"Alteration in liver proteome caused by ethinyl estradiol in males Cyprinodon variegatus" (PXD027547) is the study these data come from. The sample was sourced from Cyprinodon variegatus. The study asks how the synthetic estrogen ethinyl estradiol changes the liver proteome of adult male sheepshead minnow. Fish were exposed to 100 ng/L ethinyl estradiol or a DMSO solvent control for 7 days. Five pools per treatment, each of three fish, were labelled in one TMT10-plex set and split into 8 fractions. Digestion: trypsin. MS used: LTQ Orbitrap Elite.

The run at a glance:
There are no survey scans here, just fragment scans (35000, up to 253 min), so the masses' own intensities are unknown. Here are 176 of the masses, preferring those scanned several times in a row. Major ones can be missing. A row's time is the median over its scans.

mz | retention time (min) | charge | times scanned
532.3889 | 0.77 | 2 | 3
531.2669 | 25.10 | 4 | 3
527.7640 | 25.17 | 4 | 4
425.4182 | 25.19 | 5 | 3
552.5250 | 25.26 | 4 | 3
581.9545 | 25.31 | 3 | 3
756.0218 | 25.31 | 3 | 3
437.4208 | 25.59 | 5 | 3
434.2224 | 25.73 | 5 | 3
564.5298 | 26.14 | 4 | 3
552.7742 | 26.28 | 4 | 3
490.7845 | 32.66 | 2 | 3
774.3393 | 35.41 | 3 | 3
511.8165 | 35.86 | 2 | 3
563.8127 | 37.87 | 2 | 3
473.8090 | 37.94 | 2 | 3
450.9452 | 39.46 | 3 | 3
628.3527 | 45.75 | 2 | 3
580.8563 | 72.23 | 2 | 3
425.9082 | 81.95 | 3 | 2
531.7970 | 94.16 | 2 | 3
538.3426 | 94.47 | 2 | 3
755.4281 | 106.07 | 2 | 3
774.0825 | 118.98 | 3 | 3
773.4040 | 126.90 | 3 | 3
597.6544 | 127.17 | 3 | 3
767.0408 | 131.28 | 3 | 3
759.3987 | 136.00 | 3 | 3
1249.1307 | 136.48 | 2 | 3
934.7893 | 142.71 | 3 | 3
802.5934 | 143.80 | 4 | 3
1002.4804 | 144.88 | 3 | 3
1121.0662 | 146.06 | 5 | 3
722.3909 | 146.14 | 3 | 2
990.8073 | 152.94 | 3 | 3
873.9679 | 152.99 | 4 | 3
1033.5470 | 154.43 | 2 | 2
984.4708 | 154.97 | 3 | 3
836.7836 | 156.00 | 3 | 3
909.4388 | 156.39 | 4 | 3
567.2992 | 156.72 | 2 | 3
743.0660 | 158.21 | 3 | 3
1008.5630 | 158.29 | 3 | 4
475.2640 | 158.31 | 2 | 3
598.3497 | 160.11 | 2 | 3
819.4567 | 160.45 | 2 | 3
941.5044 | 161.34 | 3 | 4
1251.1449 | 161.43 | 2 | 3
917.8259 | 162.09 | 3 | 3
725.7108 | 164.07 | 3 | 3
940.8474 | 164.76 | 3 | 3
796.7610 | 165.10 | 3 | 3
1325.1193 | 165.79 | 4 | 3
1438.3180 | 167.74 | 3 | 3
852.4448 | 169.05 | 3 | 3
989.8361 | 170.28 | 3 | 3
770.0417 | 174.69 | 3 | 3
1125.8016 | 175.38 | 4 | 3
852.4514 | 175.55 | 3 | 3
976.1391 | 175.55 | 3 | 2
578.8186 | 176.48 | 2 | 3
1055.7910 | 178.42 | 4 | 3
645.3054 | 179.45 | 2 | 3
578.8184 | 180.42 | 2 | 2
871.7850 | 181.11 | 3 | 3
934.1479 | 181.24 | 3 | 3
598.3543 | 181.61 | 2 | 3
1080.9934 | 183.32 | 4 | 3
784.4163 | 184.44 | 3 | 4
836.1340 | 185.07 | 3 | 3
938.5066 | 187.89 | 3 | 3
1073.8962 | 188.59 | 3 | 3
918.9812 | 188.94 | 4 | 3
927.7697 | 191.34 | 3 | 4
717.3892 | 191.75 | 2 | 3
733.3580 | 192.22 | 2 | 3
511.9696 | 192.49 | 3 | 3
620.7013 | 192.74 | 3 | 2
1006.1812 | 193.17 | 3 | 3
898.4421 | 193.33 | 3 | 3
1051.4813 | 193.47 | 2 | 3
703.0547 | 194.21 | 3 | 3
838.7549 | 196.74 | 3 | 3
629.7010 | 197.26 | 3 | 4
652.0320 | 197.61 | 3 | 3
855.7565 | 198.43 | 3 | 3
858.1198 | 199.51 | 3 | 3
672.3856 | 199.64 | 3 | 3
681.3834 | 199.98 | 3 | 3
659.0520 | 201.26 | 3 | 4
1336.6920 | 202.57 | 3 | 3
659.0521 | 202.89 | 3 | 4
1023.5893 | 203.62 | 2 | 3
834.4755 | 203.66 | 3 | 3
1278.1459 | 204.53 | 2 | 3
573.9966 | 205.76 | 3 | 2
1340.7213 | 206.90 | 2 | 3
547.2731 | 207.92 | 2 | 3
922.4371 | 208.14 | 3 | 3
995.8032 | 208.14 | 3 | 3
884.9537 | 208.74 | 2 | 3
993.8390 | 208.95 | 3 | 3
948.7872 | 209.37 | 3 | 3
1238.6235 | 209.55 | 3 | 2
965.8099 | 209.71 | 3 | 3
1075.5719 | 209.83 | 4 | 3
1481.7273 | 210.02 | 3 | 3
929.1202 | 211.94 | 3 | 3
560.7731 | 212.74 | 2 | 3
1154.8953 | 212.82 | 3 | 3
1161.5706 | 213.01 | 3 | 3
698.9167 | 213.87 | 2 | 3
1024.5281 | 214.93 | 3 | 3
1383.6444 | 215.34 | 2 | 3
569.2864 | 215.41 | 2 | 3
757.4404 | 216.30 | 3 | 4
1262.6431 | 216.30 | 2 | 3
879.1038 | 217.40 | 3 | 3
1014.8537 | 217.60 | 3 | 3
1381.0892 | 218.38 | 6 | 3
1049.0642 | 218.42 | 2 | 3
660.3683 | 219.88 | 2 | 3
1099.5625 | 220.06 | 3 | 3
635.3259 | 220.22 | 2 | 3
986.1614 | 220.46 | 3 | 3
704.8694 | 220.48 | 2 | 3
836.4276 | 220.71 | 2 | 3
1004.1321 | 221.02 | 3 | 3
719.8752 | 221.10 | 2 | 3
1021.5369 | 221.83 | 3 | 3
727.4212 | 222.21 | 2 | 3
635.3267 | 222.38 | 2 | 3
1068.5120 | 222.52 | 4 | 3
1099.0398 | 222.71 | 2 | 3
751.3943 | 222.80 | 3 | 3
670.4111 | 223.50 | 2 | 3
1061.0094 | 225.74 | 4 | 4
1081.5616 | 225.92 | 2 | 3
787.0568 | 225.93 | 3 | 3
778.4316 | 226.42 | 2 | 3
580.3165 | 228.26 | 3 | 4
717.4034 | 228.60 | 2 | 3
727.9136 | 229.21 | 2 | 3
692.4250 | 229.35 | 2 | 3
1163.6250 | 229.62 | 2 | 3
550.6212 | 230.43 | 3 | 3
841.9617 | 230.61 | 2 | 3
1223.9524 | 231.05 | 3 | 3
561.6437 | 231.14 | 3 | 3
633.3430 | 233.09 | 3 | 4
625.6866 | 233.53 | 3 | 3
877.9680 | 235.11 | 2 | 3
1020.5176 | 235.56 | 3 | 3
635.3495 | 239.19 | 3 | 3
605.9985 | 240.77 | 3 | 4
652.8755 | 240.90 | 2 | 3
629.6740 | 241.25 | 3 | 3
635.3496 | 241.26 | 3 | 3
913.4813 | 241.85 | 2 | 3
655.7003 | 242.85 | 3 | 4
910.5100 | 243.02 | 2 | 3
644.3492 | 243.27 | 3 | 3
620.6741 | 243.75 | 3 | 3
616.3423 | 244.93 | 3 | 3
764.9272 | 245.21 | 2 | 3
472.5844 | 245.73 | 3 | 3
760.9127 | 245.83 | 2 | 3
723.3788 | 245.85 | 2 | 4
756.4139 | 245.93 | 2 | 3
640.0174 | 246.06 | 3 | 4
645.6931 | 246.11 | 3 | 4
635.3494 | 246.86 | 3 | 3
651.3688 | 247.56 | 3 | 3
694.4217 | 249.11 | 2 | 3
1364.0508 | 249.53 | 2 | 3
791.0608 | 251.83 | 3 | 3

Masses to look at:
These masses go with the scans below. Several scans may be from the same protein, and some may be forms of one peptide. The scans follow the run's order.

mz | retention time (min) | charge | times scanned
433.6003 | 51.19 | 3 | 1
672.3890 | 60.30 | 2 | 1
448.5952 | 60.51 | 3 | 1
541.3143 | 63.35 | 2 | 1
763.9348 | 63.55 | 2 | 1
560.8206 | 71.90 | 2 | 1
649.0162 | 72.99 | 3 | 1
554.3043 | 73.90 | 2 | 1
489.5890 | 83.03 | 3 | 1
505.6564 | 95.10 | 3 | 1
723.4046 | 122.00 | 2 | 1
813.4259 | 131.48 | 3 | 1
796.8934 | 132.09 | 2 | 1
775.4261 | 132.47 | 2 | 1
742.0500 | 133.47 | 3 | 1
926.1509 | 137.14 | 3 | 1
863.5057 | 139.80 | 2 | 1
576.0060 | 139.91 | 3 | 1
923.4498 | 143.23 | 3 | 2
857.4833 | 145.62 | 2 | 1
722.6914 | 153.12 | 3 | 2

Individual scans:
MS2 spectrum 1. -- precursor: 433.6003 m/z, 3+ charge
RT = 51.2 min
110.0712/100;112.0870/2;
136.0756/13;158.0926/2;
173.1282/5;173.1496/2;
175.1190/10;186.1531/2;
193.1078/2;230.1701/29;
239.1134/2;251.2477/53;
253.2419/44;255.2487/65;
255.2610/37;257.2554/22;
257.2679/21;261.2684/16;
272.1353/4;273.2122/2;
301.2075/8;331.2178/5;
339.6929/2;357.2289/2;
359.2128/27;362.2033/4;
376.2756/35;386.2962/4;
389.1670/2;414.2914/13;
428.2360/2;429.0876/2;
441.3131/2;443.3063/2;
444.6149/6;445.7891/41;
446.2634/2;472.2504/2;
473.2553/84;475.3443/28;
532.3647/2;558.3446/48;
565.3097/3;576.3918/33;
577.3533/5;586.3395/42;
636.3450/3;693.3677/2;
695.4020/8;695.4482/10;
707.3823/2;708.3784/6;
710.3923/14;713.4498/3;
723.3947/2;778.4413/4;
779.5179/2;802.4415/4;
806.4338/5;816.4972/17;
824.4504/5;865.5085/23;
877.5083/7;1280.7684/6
Ranking:
- (+229.16)-ENLHTVK(+229.16): very high, 99%
Matched peaks: Imm-H 110.0712 | tag ion 230.1701 | int. HT 239.1134 | a1 331.2178 | y4^2 357.2289 | b1 359.2128 | b4^2 362.2033 | y1 376.2756 | b2 473.2553 | y2 475.3443 | a3 558.3446 | y3 576.3918 | b3 586.3395 | a4 695.4020 | y4 713.4498 | b4 723.3947 | b5-18 806.4338 | b5 824.4504

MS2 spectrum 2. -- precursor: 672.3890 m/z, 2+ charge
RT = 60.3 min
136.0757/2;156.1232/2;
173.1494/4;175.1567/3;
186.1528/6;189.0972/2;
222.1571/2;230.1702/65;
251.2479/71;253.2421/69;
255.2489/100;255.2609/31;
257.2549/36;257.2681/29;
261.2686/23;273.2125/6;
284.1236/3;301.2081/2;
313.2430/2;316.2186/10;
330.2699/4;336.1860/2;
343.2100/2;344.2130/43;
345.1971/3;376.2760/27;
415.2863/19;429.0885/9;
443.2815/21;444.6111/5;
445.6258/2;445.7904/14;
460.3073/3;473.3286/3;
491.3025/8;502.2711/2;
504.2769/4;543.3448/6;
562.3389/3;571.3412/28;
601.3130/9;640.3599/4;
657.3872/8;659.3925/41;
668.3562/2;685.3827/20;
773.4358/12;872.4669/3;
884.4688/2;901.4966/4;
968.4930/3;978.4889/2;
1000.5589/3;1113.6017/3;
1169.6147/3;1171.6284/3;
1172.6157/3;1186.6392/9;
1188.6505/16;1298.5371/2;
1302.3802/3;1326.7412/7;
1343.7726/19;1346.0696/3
Ranking:
- (+229.16)-NVQNPADK(+229.16): very high, 99%
Matched peaks: tag ion 230.1702 | int. PAD 284.1236 | a1 316.2186 | b1 344.2130 | y1 376.2760 | a2 415.2863 | b2 443.2815 | y2 491.3025 | a3 543.3448 | y3 562.3389 | b3 571.3412 | a4 657.3872 | y4 659.3925 | b4-17 668.3562 | b4 685.3827 | y5 773.4358 | y6-17 884.4688 | y6 901.4966 | b7 968.4930 | y7 1000.5589 | p 1343.7726

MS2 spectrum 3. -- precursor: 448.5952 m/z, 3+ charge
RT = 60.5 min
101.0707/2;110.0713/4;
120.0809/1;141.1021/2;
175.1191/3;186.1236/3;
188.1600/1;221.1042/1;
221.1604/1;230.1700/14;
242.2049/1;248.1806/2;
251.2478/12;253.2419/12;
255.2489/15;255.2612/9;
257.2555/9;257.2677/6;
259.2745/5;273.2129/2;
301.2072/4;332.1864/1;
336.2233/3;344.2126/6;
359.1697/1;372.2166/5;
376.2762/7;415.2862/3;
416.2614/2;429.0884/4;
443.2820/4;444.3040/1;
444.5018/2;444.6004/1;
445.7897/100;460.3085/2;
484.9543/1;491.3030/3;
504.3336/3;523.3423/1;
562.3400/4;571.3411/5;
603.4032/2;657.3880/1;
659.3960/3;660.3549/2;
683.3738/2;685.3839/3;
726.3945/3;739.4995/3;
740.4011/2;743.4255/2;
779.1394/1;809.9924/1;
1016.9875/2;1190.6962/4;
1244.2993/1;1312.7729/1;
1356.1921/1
Same neutral mass as scan 2, at another charge and at about the same time. Recurring here: scan 2's b1, b2, b3, b4, y1, y2, y3 and y4.
Ranking:
- (+229.16)-NVQNPADK(+229.16): high, 90%
Matched peaks: Imm-Q 101.0707 | tag ion 230.1700 | b1 344.2126 | y1 376.2762 | a2 415.2862 | b2 443.2820 | y2 491.3030 | y3 562.3400 | b3 571.3411 | a4 657.3880 | y4 659.3960 | b4 685.3839

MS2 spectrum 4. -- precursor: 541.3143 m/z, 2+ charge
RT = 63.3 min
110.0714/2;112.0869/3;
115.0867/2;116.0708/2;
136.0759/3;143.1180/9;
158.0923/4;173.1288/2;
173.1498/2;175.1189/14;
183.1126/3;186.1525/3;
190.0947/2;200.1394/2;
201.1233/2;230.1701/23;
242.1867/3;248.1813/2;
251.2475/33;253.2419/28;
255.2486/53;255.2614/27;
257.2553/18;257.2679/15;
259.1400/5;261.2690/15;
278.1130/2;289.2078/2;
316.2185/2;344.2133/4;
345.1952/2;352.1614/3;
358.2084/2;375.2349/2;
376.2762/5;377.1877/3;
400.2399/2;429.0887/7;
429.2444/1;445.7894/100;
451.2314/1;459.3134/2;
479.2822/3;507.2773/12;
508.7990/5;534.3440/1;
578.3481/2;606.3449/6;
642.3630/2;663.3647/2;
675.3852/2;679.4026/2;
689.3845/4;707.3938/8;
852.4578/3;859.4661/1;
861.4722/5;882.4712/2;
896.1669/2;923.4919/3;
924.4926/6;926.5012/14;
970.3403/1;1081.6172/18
Ranking:
- (+229.16)-NYVTVTR: low, 40%
Matched peaks: Imm-R-17 112.0869 | Imm-Y 136.0759 | y1-17 158.0923 | y1 175.1189 | tag ion 230.1701 | y2-17 259.1400 | a1 316.2185 | b1 344.2133 | y3-17 358.2084 | y3 375.2349 | a2 479.2822 | b2 507.2773 | a3 578.3481 | b3 606.3449 | a4 679.4026 | b4-18 689.3845 | b4 707.3938 | p 1081.6172

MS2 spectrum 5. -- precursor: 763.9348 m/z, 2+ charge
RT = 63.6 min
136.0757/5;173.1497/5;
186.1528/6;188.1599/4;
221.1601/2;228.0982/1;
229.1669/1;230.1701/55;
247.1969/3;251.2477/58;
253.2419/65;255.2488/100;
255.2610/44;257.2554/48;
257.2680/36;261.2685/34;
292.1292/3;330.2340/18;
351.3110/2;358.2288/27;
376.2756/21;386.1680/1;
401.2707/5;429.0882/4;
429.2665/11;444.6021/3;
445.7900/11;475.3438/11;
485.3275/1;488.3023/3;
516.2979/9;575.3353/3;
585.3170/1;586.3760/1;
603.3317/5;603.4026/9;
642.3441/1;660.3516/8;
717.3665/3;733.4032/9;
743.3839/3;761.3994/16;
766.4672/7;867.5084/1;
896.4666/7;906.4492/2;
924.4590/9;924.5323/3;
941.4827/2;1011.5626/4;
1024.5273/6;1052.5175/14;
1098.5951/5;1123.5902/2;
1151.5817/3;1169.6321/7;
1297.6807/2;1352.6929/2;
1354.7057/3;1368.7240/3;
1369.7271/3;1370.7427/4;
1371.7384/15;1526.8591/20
Ranking:
- (+229.16)-QASSGTYQVK(+229.16): very high, 99%
Matched peaks: Imm-Y 136.0757 | tag ion 230.1701 | a1 330.2340 | b1 358.2288 | y1 376.2756 | a2 401.2707 | b2 429.2665 | y2 475.3438 | a3 488.3023 | b3 516.2979 | a4 575.3353 | y9^2 585.3170 | y3-17 586.3760 | b4 603.3317 | y3 603.4026 | b5-18 642.3441 | b5 660.3516 | a6 733.4032 | b6-18 743.3839 | b6 761.3994 | y4 766.4672 | y5 867.5084 | a7 896.4666 | b7-18 906.4492 | b7 924.4590 | y6 924.5323 | y7 1011.5626 | a8 1024.5273 | b8 1052.5175 | y8 1098.5951 | a9 1123.5902 | b9 1151.5817 | y9 1169.6321 | p 1526.8591

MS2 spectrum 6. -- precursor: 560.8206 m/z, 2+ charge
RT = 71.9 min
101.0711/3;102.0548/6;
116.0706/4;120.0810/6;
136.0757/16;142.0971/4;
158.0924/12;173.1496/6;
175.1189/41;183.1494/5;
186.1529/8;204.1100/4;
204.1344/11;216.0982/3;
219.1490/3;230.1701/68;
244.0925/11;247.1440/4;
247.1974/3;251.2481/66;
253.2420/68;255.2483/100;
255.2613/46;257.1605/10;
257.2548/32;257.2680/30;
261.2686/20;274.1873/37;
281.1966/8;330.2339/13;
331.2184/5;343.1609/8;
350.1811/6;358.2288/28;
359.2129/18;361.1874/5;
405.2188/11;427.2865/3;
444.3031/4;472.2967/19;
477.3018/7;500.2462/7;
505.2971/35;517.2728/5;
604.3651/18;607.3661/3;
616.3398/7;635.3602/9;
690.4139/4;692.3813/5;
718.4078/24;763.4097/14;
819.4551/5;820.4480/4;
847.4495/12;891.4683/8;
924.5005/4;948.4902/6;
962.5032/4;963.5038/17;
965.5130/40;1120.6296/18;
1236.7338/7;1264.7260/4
Ranking:
- (+229.16)-QFVNEVR: very high, 99%
Matched peaks: Imm-Q 101.0711 | Imm-E 102.0548 | Imm-F 120.0810 | y1-17 158.0924 | y1 175.1189 | tag ion 230.1701 | y2-17 257.1605 | y2 274.1873 | a1 330.2339 | int. VNE 343.1609 | b1 358.2288 | int. FVN 361.1874 | a2 477.3018 | y4-17 500.2462 | b2 505.2971 | y4 517.2728 | b3 604.3651 | y5 616.3398 | a4 690.4139 | b4 718.4078 | y6 763.4097 | a5 819.4551 | b5 847.4495 | p 1120.6296

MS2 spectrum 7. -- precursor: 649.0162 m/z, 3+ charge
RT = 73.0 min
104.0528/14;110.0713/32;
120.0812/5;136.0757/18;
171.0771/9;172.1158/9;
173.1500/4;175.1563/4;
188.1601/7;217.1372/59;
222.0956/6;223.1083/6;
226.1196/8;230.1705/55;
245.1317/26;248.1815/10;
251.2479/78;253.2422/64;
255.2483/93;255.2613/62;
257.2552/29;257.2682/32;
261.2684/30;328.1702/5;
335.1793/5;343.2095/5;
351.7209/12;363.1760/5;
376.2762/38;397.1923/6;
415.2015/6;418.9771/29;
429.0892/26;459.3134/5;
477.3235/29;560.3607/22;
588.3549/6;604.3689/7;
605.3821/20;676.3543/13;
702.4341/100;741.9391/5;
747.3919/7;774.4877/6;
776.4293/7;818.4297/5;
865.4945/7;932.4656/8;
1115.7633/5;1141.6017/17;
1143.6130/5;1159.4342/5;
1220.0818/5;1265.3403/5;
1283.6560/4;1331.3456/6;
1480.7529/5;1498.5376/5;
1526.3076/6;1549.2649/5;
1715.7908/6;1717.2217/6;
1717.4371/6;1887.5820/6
Ranking:
- (+229.16)-VMTDAANVHSEPSK(+229.16) picked at isotope +1: moderate, 75%
Matched peaks: Imm-M 104.0528 | Imm-H 110.0713 | tag ion 230.1705 | y1 376.2762 | y3 560.3607 | b4 676.3543 | b5 747.3919 | y5 776.4293 | b6 818.4297 | b7 932.4656

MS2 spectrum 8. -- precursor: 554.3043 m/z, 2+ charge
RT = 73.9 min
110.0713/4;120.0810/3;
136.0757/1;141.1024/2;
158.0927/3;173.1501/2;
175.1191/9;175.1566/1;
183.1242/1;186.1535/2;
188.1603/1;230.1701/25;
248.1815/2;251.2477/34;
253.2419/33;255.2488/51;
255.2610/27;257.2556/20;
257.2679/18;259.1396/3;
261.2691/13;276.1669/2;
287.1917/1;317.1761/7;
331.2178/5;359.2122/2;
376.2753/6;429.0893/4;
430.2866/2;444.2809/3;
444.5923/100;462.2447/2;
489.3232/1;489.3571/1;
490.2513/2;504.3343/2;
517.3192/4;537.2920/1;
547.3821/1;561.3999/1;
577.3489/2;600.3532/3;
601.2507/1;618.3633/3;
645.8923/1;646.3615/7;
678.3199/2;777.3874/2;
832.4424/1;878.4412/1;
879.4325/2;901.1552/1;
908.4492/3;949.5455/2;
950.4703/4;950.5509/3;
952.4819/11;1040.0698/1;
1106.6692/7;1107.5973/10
Ranking:
- (+229.16)-TVSEWTR: high, 90%
Matched peaks: y1-17 158.0927 | y1 175.1191 | tag ion 230.1701 | y2-17 259.1396 | y2 276.1669 | b1 331.2178 | b2 430.2866 | y3 462.2447 | a3 489.3232 | b3 517.3192 | a4 618.3633 | b4 646.3615 | y5 678.3199 | y6 777.3874 | b5 832.4424 | p 1107.5973

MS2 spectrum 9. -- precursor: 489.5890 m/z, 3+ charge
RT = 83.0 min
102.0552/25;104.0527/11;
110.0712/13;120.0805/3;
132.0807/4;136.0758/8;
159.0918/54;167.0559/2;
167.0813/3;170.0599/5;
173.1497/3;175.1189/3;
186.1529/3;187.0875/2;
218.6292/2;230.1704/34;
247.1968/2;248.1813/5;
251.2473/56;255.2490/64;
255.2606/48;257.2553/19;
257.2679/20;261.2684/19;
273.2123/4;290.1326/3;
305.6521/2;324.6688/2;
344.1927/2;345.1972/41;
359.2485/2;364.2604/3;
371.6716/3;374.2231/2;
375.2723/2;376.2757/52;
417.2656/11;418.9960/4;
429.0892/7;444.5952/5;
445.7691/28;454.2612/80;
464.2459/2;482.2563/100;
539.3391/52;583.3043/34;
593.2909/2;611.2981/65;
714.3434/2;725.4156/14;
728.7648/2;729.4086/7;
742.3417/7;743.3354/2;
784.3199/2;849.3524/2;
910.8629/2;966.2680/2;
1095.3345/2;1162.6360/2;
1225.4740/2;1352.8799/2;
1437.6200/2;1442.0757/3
Ranking:
- (+229.16)-DHEMWYK(+229.16): high, 90%
Matched peaks: Imm-E 102.0552 | Imm-M 104.0527 | Imm-H 110.0712 | Imm-Y 136.0758 | Imm-W 159.0918 | tag ion 230.1704 | b1 345.1972 | y1-17 359.2485 | b4^2 371.6716 | y1 376.2757 | a2 454.2612 | b2-18 464.2459 | b2 482.2563 | y2 539.3391 | a3 583.3043 | b3-18 593.2909 | b3 611.2981 | a4 714.3434 | y3 725.4156 | b4 742.3417

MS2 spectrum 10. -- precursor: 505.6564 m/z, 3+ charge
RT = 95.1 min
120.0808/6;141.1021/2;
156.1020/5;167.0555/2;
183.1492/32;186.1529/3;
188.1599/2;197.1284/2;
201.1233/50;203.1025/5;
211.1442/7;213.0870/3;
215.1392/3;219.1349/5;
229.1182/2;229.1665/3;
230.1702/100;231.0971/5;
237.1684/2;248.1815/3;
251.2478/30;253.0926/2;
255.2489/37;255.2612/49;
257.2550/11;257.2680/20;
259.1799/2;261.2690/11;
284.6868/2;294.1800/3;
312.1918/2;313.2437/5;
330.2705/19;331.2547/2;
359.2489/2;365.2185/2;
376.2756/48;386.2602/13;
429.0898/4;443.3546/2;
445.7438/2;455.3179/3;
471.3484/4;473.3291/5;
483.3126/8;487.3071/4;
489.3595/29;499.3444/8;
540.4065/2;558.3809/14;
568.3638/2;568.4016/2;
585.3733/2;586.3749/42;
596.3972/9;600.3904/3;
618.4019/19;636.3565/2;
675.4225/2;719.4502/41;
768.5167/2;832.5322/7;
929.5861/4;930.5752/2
Ranking: unknown

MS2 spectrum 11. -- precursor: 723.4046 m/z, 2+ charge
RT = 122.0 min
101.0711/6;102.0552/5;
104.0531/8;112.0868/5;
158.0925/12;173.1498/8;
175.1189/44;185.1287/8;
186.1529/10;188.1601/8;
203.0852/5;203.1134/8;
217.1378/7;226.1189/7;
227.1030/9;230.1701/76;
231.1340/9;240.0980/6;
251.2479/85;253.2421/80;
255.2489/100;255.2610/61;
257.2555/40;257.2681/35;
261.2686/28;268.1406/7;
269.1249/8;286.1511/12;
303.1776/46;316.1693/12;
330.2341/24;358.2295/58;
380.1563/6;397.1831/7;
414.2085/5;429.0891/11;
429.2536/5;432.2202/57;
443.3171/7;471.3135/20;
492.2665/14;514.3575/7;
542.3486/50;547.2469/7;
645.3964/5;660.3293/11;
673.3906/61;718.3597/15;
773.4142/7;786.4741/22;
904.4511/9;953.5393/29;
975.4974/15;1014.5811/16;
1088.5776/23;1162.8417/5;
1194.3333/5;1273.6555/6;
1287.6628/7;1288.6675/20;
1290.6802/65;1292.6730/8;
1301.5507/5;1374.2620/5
Ranking:
- (+229.16)-QLAMILDEQR: very high, 99%
Matched peaks: Imm-Q 101.0711 | Imm-E 102.0552 | Imm-M 104.0531 | Imm-R-17 112.0868 | y1-17 158.0925 | y1 175.1189 | tag ion 230.1701 | y2-17 286.1511 | y2 303.1776 | int. LAM 316.1693 | a1 330.2341 | b1 358.2295 | y3-18 414.2085 | int. LAMI 429.2536 | y3 432.2202 | a2 443.3171 | b2 471.3135 | a3 514.3575 | b3 542.3486 | y4 547.2469 | a4 645.3964 | y5 660.3293 | b4 673.3906 | y6 773.4142 | b5 786.4741 | y7 904.4511 | y8 975.4974 | b7 1014.5811 | y9 1088.5776

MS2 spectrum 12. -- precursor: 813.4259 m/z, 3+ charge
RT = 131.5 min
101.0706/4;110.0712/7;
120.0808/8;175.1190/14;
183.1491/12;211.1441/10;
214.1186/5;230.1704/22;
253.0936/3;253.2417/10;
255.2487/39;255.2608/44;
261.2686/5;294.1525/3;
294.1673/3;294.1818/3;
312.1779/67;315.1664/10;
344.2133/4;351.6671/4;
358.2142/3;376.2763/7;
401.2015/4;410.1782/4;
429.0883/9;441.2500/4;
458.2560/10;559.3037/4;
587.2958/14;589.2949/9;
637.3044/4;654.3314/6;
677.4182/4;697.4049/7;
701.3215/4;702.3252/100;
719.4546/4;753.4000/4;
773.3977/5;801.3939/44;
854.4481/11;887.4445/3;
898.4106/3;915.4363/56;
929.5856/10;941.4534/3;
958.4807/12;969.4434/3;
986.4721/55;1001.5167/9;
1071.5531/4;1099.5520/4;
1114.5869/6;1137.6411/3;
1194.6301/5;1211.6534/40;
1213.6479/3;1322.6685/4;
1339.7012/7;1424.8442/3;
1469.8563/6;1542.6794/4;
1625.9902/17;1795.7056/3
Ranking:
- (+229.16)-NNEDVNAIQPLFTVNIDHR: very high, 99%
Matched peaks: Imm-Q 101.0706 | Imm-H 110.0712 | Imm-F 120.0808 | y1 175.1190 | int. PL-28 183.1491 | int. PL 211.1441 | int. VN 214.1186 | tag ion 230.1704 | int. DH 253.0936 | y2-18 294.1673 | y2 312.1779 | int. TVN 315.1664 | b1 344.2133 | int. PLF 358.2142 | y3-17 410.1782 | b2 458.2560 | a3 559.3037 | b3 587.2958 | y5-17 637.3044 | y5 654.3314 | b4 702.3252 | y6 753.4000 | a5 773.3977 | b5 801.3939 | y7 854.4481 | a6 887.4445 | b6-17 898.4106 | b6 915.4363 | a7 958.4807 | b7-17 969.4434 | b7 986.4721 | y8 1001.5167 | b8 1099.5520 | y10-17 1194.6301 | y10 1211.6534 | y11 1339.7012

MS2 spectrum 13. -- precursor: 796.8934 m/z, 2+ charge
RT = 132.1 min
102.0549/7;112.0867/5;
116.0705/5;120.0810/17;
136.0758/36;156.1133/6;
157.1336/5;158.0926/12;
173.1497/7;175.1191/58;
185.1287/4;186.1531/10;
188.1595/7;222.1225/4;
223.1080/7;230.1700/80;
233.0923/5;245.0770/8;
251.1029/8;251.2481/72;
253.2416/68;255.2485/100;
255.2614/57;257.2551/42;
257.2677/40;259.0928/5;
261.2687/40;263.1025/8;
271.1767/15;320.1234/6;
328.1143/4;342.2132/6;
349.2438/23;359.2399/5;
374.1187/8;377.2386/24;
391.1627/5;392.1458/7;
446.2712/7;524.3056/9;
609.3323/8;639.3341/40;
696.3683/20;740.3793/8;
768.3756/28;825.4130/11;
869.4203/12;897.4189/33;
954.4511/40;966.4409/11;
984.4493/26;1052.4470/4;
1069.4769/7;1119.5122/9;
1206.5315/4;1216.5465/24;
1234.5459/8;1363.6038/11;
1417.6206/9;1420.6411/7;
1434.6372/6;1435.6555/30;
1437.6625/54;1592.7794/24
Ranking:
- (+229.16)-FFDEESYSALR: very high, 99%
Matched peaks: Imm-E 102.0549 | Imm-R-17 112.0867 | Imm-F 120.0810 | Imm-Y 136.0758 | y1-17 158.0926 | y1 175.1191 | tag ion 230.1700 | y2-17 271.1767 | y3-17 342.2132 | a1 349.2438 | y3 359.2399 | int. DEE 374.1187 | b1 377.2386 | int. FDE 392.1458 | y4 446.2712 | b2 524.3056 | y5 609.3323 | b3 639.3341 | y6 696.3683 | a4 740.3793 | b4 768.3756 | y7 825.4130 | a5 869.4203 | b5 897.4189 | y8 954.4511 | b6-18 966.4409 | b6 984.4493 | y9-17 1052.4470 | y9 1069.4769 | y10 1216.5465 | b8 1234.5459 | p 1592.7794

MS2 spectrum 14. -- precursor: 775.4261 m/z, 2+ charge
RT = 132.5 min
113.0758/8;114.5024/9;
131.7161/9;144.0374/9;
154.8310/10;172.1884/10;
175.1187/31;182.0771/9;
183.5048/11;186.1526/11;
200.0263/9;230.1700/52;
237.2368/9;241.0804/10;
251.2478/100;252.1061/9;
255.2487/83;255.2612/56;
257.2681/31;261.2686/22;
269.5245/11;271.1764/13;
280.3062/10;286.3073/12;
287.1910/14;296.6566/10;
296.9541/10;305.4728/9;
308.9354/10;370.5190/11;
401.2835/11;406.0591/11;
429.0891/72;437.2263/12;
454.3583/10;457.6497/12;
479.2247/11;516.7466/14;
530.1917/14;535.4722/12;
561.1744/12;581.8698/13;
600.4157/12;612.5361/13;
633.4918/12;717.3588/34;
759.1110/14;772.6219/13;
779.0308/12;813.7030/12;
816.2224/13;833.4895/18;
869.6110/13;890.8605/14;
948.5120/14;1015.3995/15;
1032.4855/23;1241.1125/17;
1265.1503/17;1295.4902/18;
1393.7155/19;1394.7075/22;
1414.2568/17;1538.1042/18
Ranking:
- (+229.16)-GLSDDMTTVLIR: moderate, 80%
Matched peaks: y1 175.1187 | tag ion 230.1700 | y2-17 271.1764 | b1 287.1910 | y3 401.2835 | b5 717.3588 | y7 833.4895 | y8 948.5120 | b8-18 1032.4855

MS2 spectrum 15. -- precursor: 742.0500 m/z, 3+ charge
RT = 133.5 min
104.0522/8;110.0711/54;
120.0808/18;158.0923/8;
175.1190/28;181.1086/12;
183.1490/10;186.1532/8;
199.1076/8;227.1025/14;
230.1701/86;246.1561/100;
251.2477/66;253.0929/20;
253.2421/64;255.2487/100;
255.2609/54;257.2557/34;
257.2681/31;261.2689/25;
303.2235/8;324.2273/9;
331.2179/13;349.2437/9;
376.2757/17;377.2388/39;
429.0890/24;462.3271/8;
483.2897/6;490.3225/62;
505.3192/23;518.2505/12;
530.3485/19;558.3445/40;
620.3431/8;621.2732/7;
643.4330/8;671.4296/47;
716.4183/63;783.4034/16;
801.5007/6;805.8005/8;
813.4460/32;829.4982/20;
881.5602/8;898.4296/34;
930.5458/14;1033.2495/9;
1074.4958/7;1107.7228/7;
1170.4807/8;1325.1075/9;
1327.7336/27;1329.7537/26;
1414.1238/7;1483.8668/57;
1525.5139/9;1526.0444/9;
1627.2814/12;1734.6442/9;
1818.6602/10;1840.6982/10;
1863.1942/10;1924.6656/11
Ranking:
- (+229.16)-FLPEITMGAHDYDEK(+229.16): very high, 99%
Matched peaks: Imm-M 104.0522 | Imm-H 110.0711 | Imm-F 120.0808 | tag ion 230.1701 | a1 349.2437 | y1 376.2757 | b1 377.2388 | a2 462.3271 | b2 490.3225 | y2 505.3192 | y6^2 518.2505 | y3 620.3431 | b4 716.4183 | y4 783.4034 | b5 829.4982 | y5 898.4296 | b6 930.5458

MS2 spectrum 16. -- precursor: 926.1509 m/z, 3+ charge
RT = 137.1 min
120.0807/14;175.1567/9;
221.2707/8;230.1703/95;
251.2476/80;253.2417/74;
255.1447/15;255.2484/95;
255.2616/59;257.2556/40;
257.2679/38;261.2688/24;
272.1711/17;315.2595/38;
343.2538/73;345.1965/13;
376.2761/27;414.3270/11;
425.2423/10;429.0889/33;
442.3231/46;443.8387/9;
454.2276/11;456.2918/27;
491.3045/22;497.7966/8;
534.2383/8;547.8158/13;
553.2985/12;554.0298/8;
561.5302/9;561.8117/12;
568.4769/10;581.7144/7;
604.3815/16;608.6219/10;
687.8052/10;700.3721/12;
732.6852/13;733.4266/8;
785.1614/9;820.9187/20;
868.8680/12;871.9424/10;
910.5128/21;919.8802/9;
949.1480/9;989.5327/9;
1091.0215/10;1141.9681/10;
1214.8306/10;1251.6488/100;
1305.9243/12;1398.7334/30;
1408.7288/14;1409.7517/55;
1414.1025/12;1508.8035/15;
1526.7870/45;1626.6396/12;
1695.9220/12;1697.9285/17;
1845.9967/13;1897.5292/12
Ranking:
- (+229.16)-DK(+229.16)YQEEFQNFQQELDK(+229.16): very high, 99%
Matched peaks: Imm-F 120.0807 | tag ion 230.1703 | b1 345.1965 | y1 376.2761 | y2 491.3045 | b5-17^2 553.2985 | b5^2 561.8117 | y3 604.3815 | y4 733.4266 | b9^2 820.9187 | y6 989.5327 | b6 1251.6488 | b7 1398.7334 | b8 1526.7870

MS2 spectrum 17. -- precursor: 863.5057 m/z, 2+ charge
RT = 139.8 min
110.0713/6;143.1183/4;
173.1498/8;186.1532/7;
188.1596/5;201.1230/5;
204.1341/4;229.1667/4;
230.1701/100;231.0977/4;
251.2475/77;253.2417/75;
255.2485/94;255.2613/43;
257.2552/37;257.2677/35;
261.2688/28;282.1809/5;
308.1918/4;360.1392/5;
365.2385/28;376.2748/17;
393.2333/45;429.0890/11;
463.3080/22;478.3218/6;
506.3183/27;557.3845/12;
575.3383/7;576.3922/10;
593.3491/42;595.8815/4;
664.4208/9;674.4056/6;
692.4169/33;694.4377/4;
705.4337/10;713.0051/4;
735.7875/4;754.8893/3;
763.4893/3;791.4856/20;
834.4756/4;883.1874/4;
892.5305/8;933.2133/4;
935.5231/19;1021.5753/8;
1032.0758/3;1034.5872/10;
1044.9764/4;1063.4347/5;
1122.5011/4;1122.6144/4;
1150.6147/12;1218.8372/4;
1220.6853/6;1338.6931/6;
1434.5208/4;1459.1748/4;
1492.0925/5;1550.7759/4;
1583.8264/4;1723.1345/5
Ranking:
- (+229.16)-YLSVVTEEISK(+229.16): very high, 99%
Matched peaks: tag ion 230.1701 | int. TEE 360.1392 | a1 365.2385 | y1 376.2748 | b1 393.2333 | y2 463.3080 | a2 478.3218 | b2 506.3183 | b3-18 575.3383 | y3 576.3922 | b3 593.3491 | a4 664.4208 | b4-18 674.4056 | b4 692.4169 | y4 705.4337 | a5 763.4893 | b5 791.4856 | y5 834.4756 | b6 892.5305 | y6 935.5231 | b7 1021.5753 | y7 1034.5872 | b8 1150.6147 | y9 1220.6853

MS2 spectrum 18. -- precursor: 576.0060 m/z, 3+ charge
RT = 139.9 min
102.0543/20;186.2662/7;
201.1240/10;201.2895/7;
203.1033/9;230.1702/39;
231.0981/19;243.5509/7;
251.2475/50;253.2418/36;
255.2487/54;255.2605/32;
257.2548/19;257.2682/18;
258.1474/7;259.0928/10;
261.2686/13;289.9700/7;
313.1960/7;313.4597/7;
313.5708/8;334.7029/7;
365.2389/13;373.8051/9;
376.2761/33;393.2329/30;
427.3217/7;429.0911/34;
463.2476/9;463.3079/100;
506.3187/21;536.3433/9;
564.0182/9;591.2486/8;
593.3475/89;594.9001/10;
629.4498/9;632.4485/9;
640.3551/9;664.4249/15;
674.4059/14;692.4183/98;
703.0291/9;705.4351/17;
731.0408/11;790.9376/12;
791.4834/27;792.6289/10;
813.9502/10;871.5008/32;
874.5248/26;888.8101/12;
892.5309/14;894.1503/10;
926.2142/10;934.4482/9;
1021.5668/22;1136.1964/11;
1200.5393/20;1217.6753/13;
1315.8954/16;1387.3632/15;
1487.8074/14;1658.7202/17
The same neutral mass as scan 17, at another charge and at about the same time. The peaks in common include that scan's b3, b4, b5, b6, b7, y1, y2 and y4.
Ranking:
- (+229.16)-YLSVVTEEISK(+229.16): very high, 99%
Matched peaks: Imm-E 102.0543 | tag ion 230.1702 | a1 365.2389 | y1 376.2761 | b1 393.2329 | y2 463.3079 | b2 506.3187 | b3 593.3475 | a4 664.4249 | b4-18 674.4059 | b4 692.4183 | y4 705.4351 | b5 791.4834 | b6-18 874.5248 | b6 892.5309 | b7 1021.5668

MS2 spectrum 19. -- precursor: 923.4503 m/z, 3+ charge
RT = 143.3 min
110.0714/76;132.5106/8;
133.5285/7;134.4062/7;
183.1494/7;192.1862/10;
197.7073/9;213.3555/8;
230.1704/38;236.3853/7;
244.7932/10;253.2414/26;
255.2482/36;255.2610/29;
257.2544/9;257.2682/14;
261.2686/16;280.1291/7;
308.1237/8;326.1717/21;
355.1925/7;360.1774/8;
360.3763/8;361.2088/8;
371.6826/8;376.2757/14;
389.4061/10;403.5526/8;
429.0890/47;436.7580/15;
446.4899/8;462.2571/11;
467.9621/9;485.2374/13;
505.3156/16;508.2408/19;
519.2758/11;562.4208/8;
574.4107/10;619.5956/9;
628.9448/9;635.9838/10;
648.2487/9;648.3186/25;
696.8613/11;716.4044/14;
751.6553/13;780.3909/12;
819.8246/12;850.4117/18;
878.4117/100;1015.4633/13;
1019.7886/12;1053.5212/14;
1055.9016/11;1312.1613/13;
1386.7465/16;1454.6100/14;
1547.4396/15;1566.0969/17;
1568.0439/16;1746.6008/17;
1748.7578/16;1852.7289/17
Ranking:
- (+229.16)-MTGETEHLPLDFN(+0.98)GMC(+57.02)SLEK(+229.16): moderate, 80%
Matched peaks: Imm-H 110.0714 | tag ion 230.1704 | int. PLD 326.1717 | b1 361.2088 | y1 376.2757 | b2 462.2571 | y2 505.3156 | b7^2 508.2408 | b3 519.2758 | b4 648.3186 | a6 850.4117 | b6 878.4117 | b7 1015.4633 | y7 1053.5212

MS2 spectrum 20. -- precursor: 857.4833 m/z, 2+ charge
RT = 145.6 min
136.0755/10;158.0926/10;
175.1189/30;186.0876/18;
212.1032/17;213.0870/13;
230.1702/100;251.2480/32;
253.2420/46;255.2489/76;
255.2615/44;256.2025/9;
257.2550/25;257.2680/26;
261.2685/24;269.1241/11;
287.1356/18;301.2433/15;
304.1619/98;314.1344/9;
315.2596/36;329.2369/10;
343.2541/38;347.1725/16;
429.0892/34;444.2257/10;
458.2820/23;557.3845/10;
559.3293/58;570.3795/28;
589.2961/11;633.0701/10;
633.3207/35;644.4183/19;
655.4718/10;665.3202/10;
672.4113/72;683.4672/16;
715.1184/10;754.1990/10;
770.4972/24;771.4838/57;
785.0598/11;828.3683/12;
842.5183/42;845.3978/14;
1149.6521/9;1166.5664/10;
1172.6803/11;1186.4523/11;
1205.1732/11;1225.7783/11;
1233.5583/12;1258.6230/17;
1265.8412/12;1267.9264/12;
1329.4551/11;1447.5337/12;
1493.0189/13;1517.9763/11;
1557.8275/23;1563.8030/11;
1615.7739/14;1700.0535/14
Ranking:
- (+229.16)-LINLSVPDTIDER: very high, 99%
Matched peaks: y1-17 158.0926 | y1 175.1189 | tag ion 230.1702 | y2-17 287.1356 | y2 304.1619 | int. PDT 314.1344 | a1 315.2596 | b1 343.2541 | b3 570.3795 | y5 633.3207 | a4 655.4718 | b4 683.4672 | b5 770.4972 | y7-17 828.3683 | y7 845.3978 | y11 1258.6230

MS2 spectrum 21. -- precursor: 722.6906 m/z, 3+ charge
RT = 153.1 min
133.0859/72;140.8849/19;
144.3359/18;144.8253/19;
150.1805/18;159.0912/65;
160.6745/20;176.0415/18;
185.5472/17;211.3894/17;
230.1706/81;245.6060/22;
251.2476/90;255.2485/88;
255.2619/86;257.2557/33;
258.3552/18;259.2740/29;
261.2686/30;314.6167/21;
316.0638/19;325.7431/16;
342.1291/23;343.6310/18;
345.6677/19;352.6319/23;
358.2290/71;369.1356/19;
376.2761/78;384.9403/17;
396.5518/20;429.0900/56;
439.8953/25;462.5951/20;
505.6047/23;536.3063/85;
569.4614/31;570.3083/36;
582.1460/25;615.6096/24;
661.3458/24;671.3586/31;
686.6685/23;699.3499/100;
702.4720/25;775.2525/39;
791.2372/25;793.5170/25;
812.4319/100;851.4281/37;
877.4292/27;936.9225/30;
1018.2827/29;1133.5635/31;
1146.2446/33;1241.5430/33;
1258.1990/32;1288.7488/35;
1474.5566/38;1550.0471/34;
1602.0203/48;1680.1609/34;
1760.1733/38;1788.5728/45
Ranking:
- (+229.16)-QPDELLDGMSEWC(+57.02)K(+229.16): very high, 99%
Matched peaks: Imm-W 159.0912 | tag ion 230.1706 | int. PDE 342.1291 | b1 358.2290 | y1 376.2761 | y2 536.3063 | b3 570.3083 | a4 671.3586 | b4 699.3499 | b5 812.4319 | y4 851.4281 | y8 1241.5430

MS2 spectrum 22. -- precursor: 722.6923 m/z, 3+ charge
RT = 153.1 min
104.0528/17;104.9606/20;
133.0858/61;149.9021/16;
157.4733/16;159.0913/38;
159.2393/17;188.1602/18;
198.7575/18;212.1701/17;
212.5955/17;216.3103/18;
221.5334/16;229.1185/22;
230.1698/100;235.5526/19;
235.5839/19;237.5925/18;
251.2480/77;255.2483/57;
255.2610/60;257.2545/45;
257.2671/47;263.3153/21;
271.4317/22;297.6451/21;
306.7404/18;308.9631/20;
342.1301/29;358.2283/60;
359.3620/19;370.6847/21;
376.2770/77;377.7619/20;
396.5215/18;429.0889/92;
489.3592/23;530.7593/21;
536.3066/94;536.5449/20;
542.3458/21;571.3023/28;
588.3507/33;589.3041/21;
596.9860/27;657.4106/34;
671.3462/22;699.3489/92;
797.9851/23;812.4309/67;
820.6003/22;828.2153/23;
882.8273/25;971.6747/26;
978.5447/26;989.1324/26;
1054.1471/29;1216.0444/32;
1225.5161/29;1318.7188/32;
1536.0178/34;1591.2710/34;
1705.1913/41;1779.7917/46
The same precursor as scan 21 and at about the same time. Shared peaks include scan 21's b1, b4, b5, y1 and y2.
Ranking:
- (+229.16)-QPDELLDGMSEWC(+57.02)K(+229.16): high, 90%
Matched peaks: Imm-M 104.0528 | Imm-W 159.0913 | tag ion 230.1698 | int. PDE 342.1301 | b1 358.2283 | y1 376.2770 | y2 536.3066 | b4 699.3489 | b5 812.4309

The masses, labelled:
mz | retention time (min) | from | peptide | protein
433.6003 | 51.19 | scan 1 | (+229.16)-ENLHTVK(+229.16) | Lectin, mannose-binding, 1 (A0A3Q2E995)
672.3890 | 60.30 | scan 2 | (+229.16)-NVQNPADK(+229.16) | Lectin, mannose-binding, 1 (A0A3Q2E995)
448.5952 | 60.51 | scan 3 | (+229.16)-NVQNPADK(+229.16) | Lectin, mannose-binding, 1 (A0A3Q2E995)
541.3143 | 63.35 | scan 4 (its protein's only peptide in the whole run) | (+229.16)-NYVTVTR (only a guess) | Cathepsin Z (A0A3Q2CZN3), if the peptide is right (rests on one peptide)
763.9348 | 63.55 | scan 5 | (+229.16)-QASSGTYQVK(+229.16) | Translocon-associated protein subunit delta (A0A3Q2DJS7)
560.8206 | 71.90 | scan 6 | (+229.16)-QFVNEVR | Cholesterol 24-hydroxylase (A0A3Q2E3A8)
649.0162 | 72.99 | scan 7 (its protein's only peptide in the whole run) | (+229.16)-VMTDAANVHSEPSK(+229.16) picked at isotope +1 (uncertain) | Pleckstrin homology domain containing A5 (A0A3Q2DXV4), if the peptide is right (rests on one peptide)
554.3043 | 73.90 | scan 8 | (+229.16)-TVSEWTR | HECT, UBA and WWE domain containing E3 ubiquitin protein ligase 1 (A0A3Q2GRE3)
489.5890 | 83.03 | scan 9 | (+229.16)-DHEMWYK(+229.16) | Cholesterol 24-hydroxylase (A0A3Q2E3A8)
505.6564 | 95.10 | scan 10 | unassigned | -
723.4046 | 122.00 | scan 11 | (+229.16)-QLAMILDEQR | Lectin, mannose-binding, 1 (A0A3Q2E995)
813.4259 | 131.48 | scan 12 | (+229.16)-NNEDVNAIQPLFTVNIDHR | Translocon-associated protein subunit delta (A0A3Q2DJS7)
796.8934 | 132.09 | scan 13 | (+229.16)-FFDEESYSALR | Translocon-associated protein subunit delta (A0A3Q2DJS7)
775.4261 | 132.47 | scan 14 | (+229.16)-GLSDDMTTVLIR (uncertain) | HECT, UBA and WWE domain containing E3 ubiquitin protein ligase 1 (A0A3Q2GRE3), if the peptide is right
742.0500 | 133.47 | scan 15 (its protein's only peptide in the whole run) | (+229.16)-FLPEITMGAHDYDEK(+229.16) | NADH dehydrogenase [ubiquinone] 1 alpha subcomplex subunit 10, mitochondrial (A0A3Q2E5M2) (rests on one peptide)
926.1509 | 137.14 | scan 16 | (+229.16)-DK(+229.16)YQEEFQNFQQELDK(+229.16) | Lectin, mannose-binding, 1 (A0A3Q2E995)
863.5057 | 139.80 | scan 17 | (+229.16)-YLSVVTEEISK(+229.16) | Lectin, mannose-binding, 1 (A0A3Q2E995)
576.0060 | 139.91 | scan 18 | (+229.16)-YLSVVTEEISK(+229.16) | Lectin, mannose-binding, 1 (A0A3Q2E995)
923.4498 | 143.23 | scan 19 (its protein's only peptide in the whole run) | (+229.16)-MTGETEHLPLDFN(+0.98)GMC(+57.02)SLEK(+229.16) (uncertain) | NADH dehydrogenase [ubiquinone] 1 alpha subcomplex subunit 10, mitochondrial (A0A3Q2E5M2), if the peptide is right (rests on one peptide)
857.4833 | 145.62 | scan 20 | (+229.16)-LINLSVPDTIDER | Plastin-3 (A0A3Q2DEP1)
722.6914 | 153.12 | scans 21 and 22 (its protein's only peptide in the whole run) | (+229.16)-QPDELLDGMSEWC(+57.02)K(+229.16) | Oligoribonuclease, mitochondrial (A0A3Q2FTA0) (rests on one peptide)

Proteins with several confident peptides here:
- Scans 1, 2, 3, 11, 16, 17 and 18: 5 peptides of Lectin, mannose-binding, 1 (A0A3Q2E995). These scans cover residues 282-297, 346-355, 357-367, 438-444 and 454-461 of its 509 residues.
- Scans 5, 12 and 13: 3 peptides of Translocon-associated protein subunit delta (A0A3Q2DJS7). These scans cover residues 90-110 and 115-133 of its 167 residues.
- Scans 6 and 9: 2 peptides of Cholesterol 24-hydroxylase (A0A3Q2E3A8). These scans cover residues 139-145 and 247-253 of its 507 residues.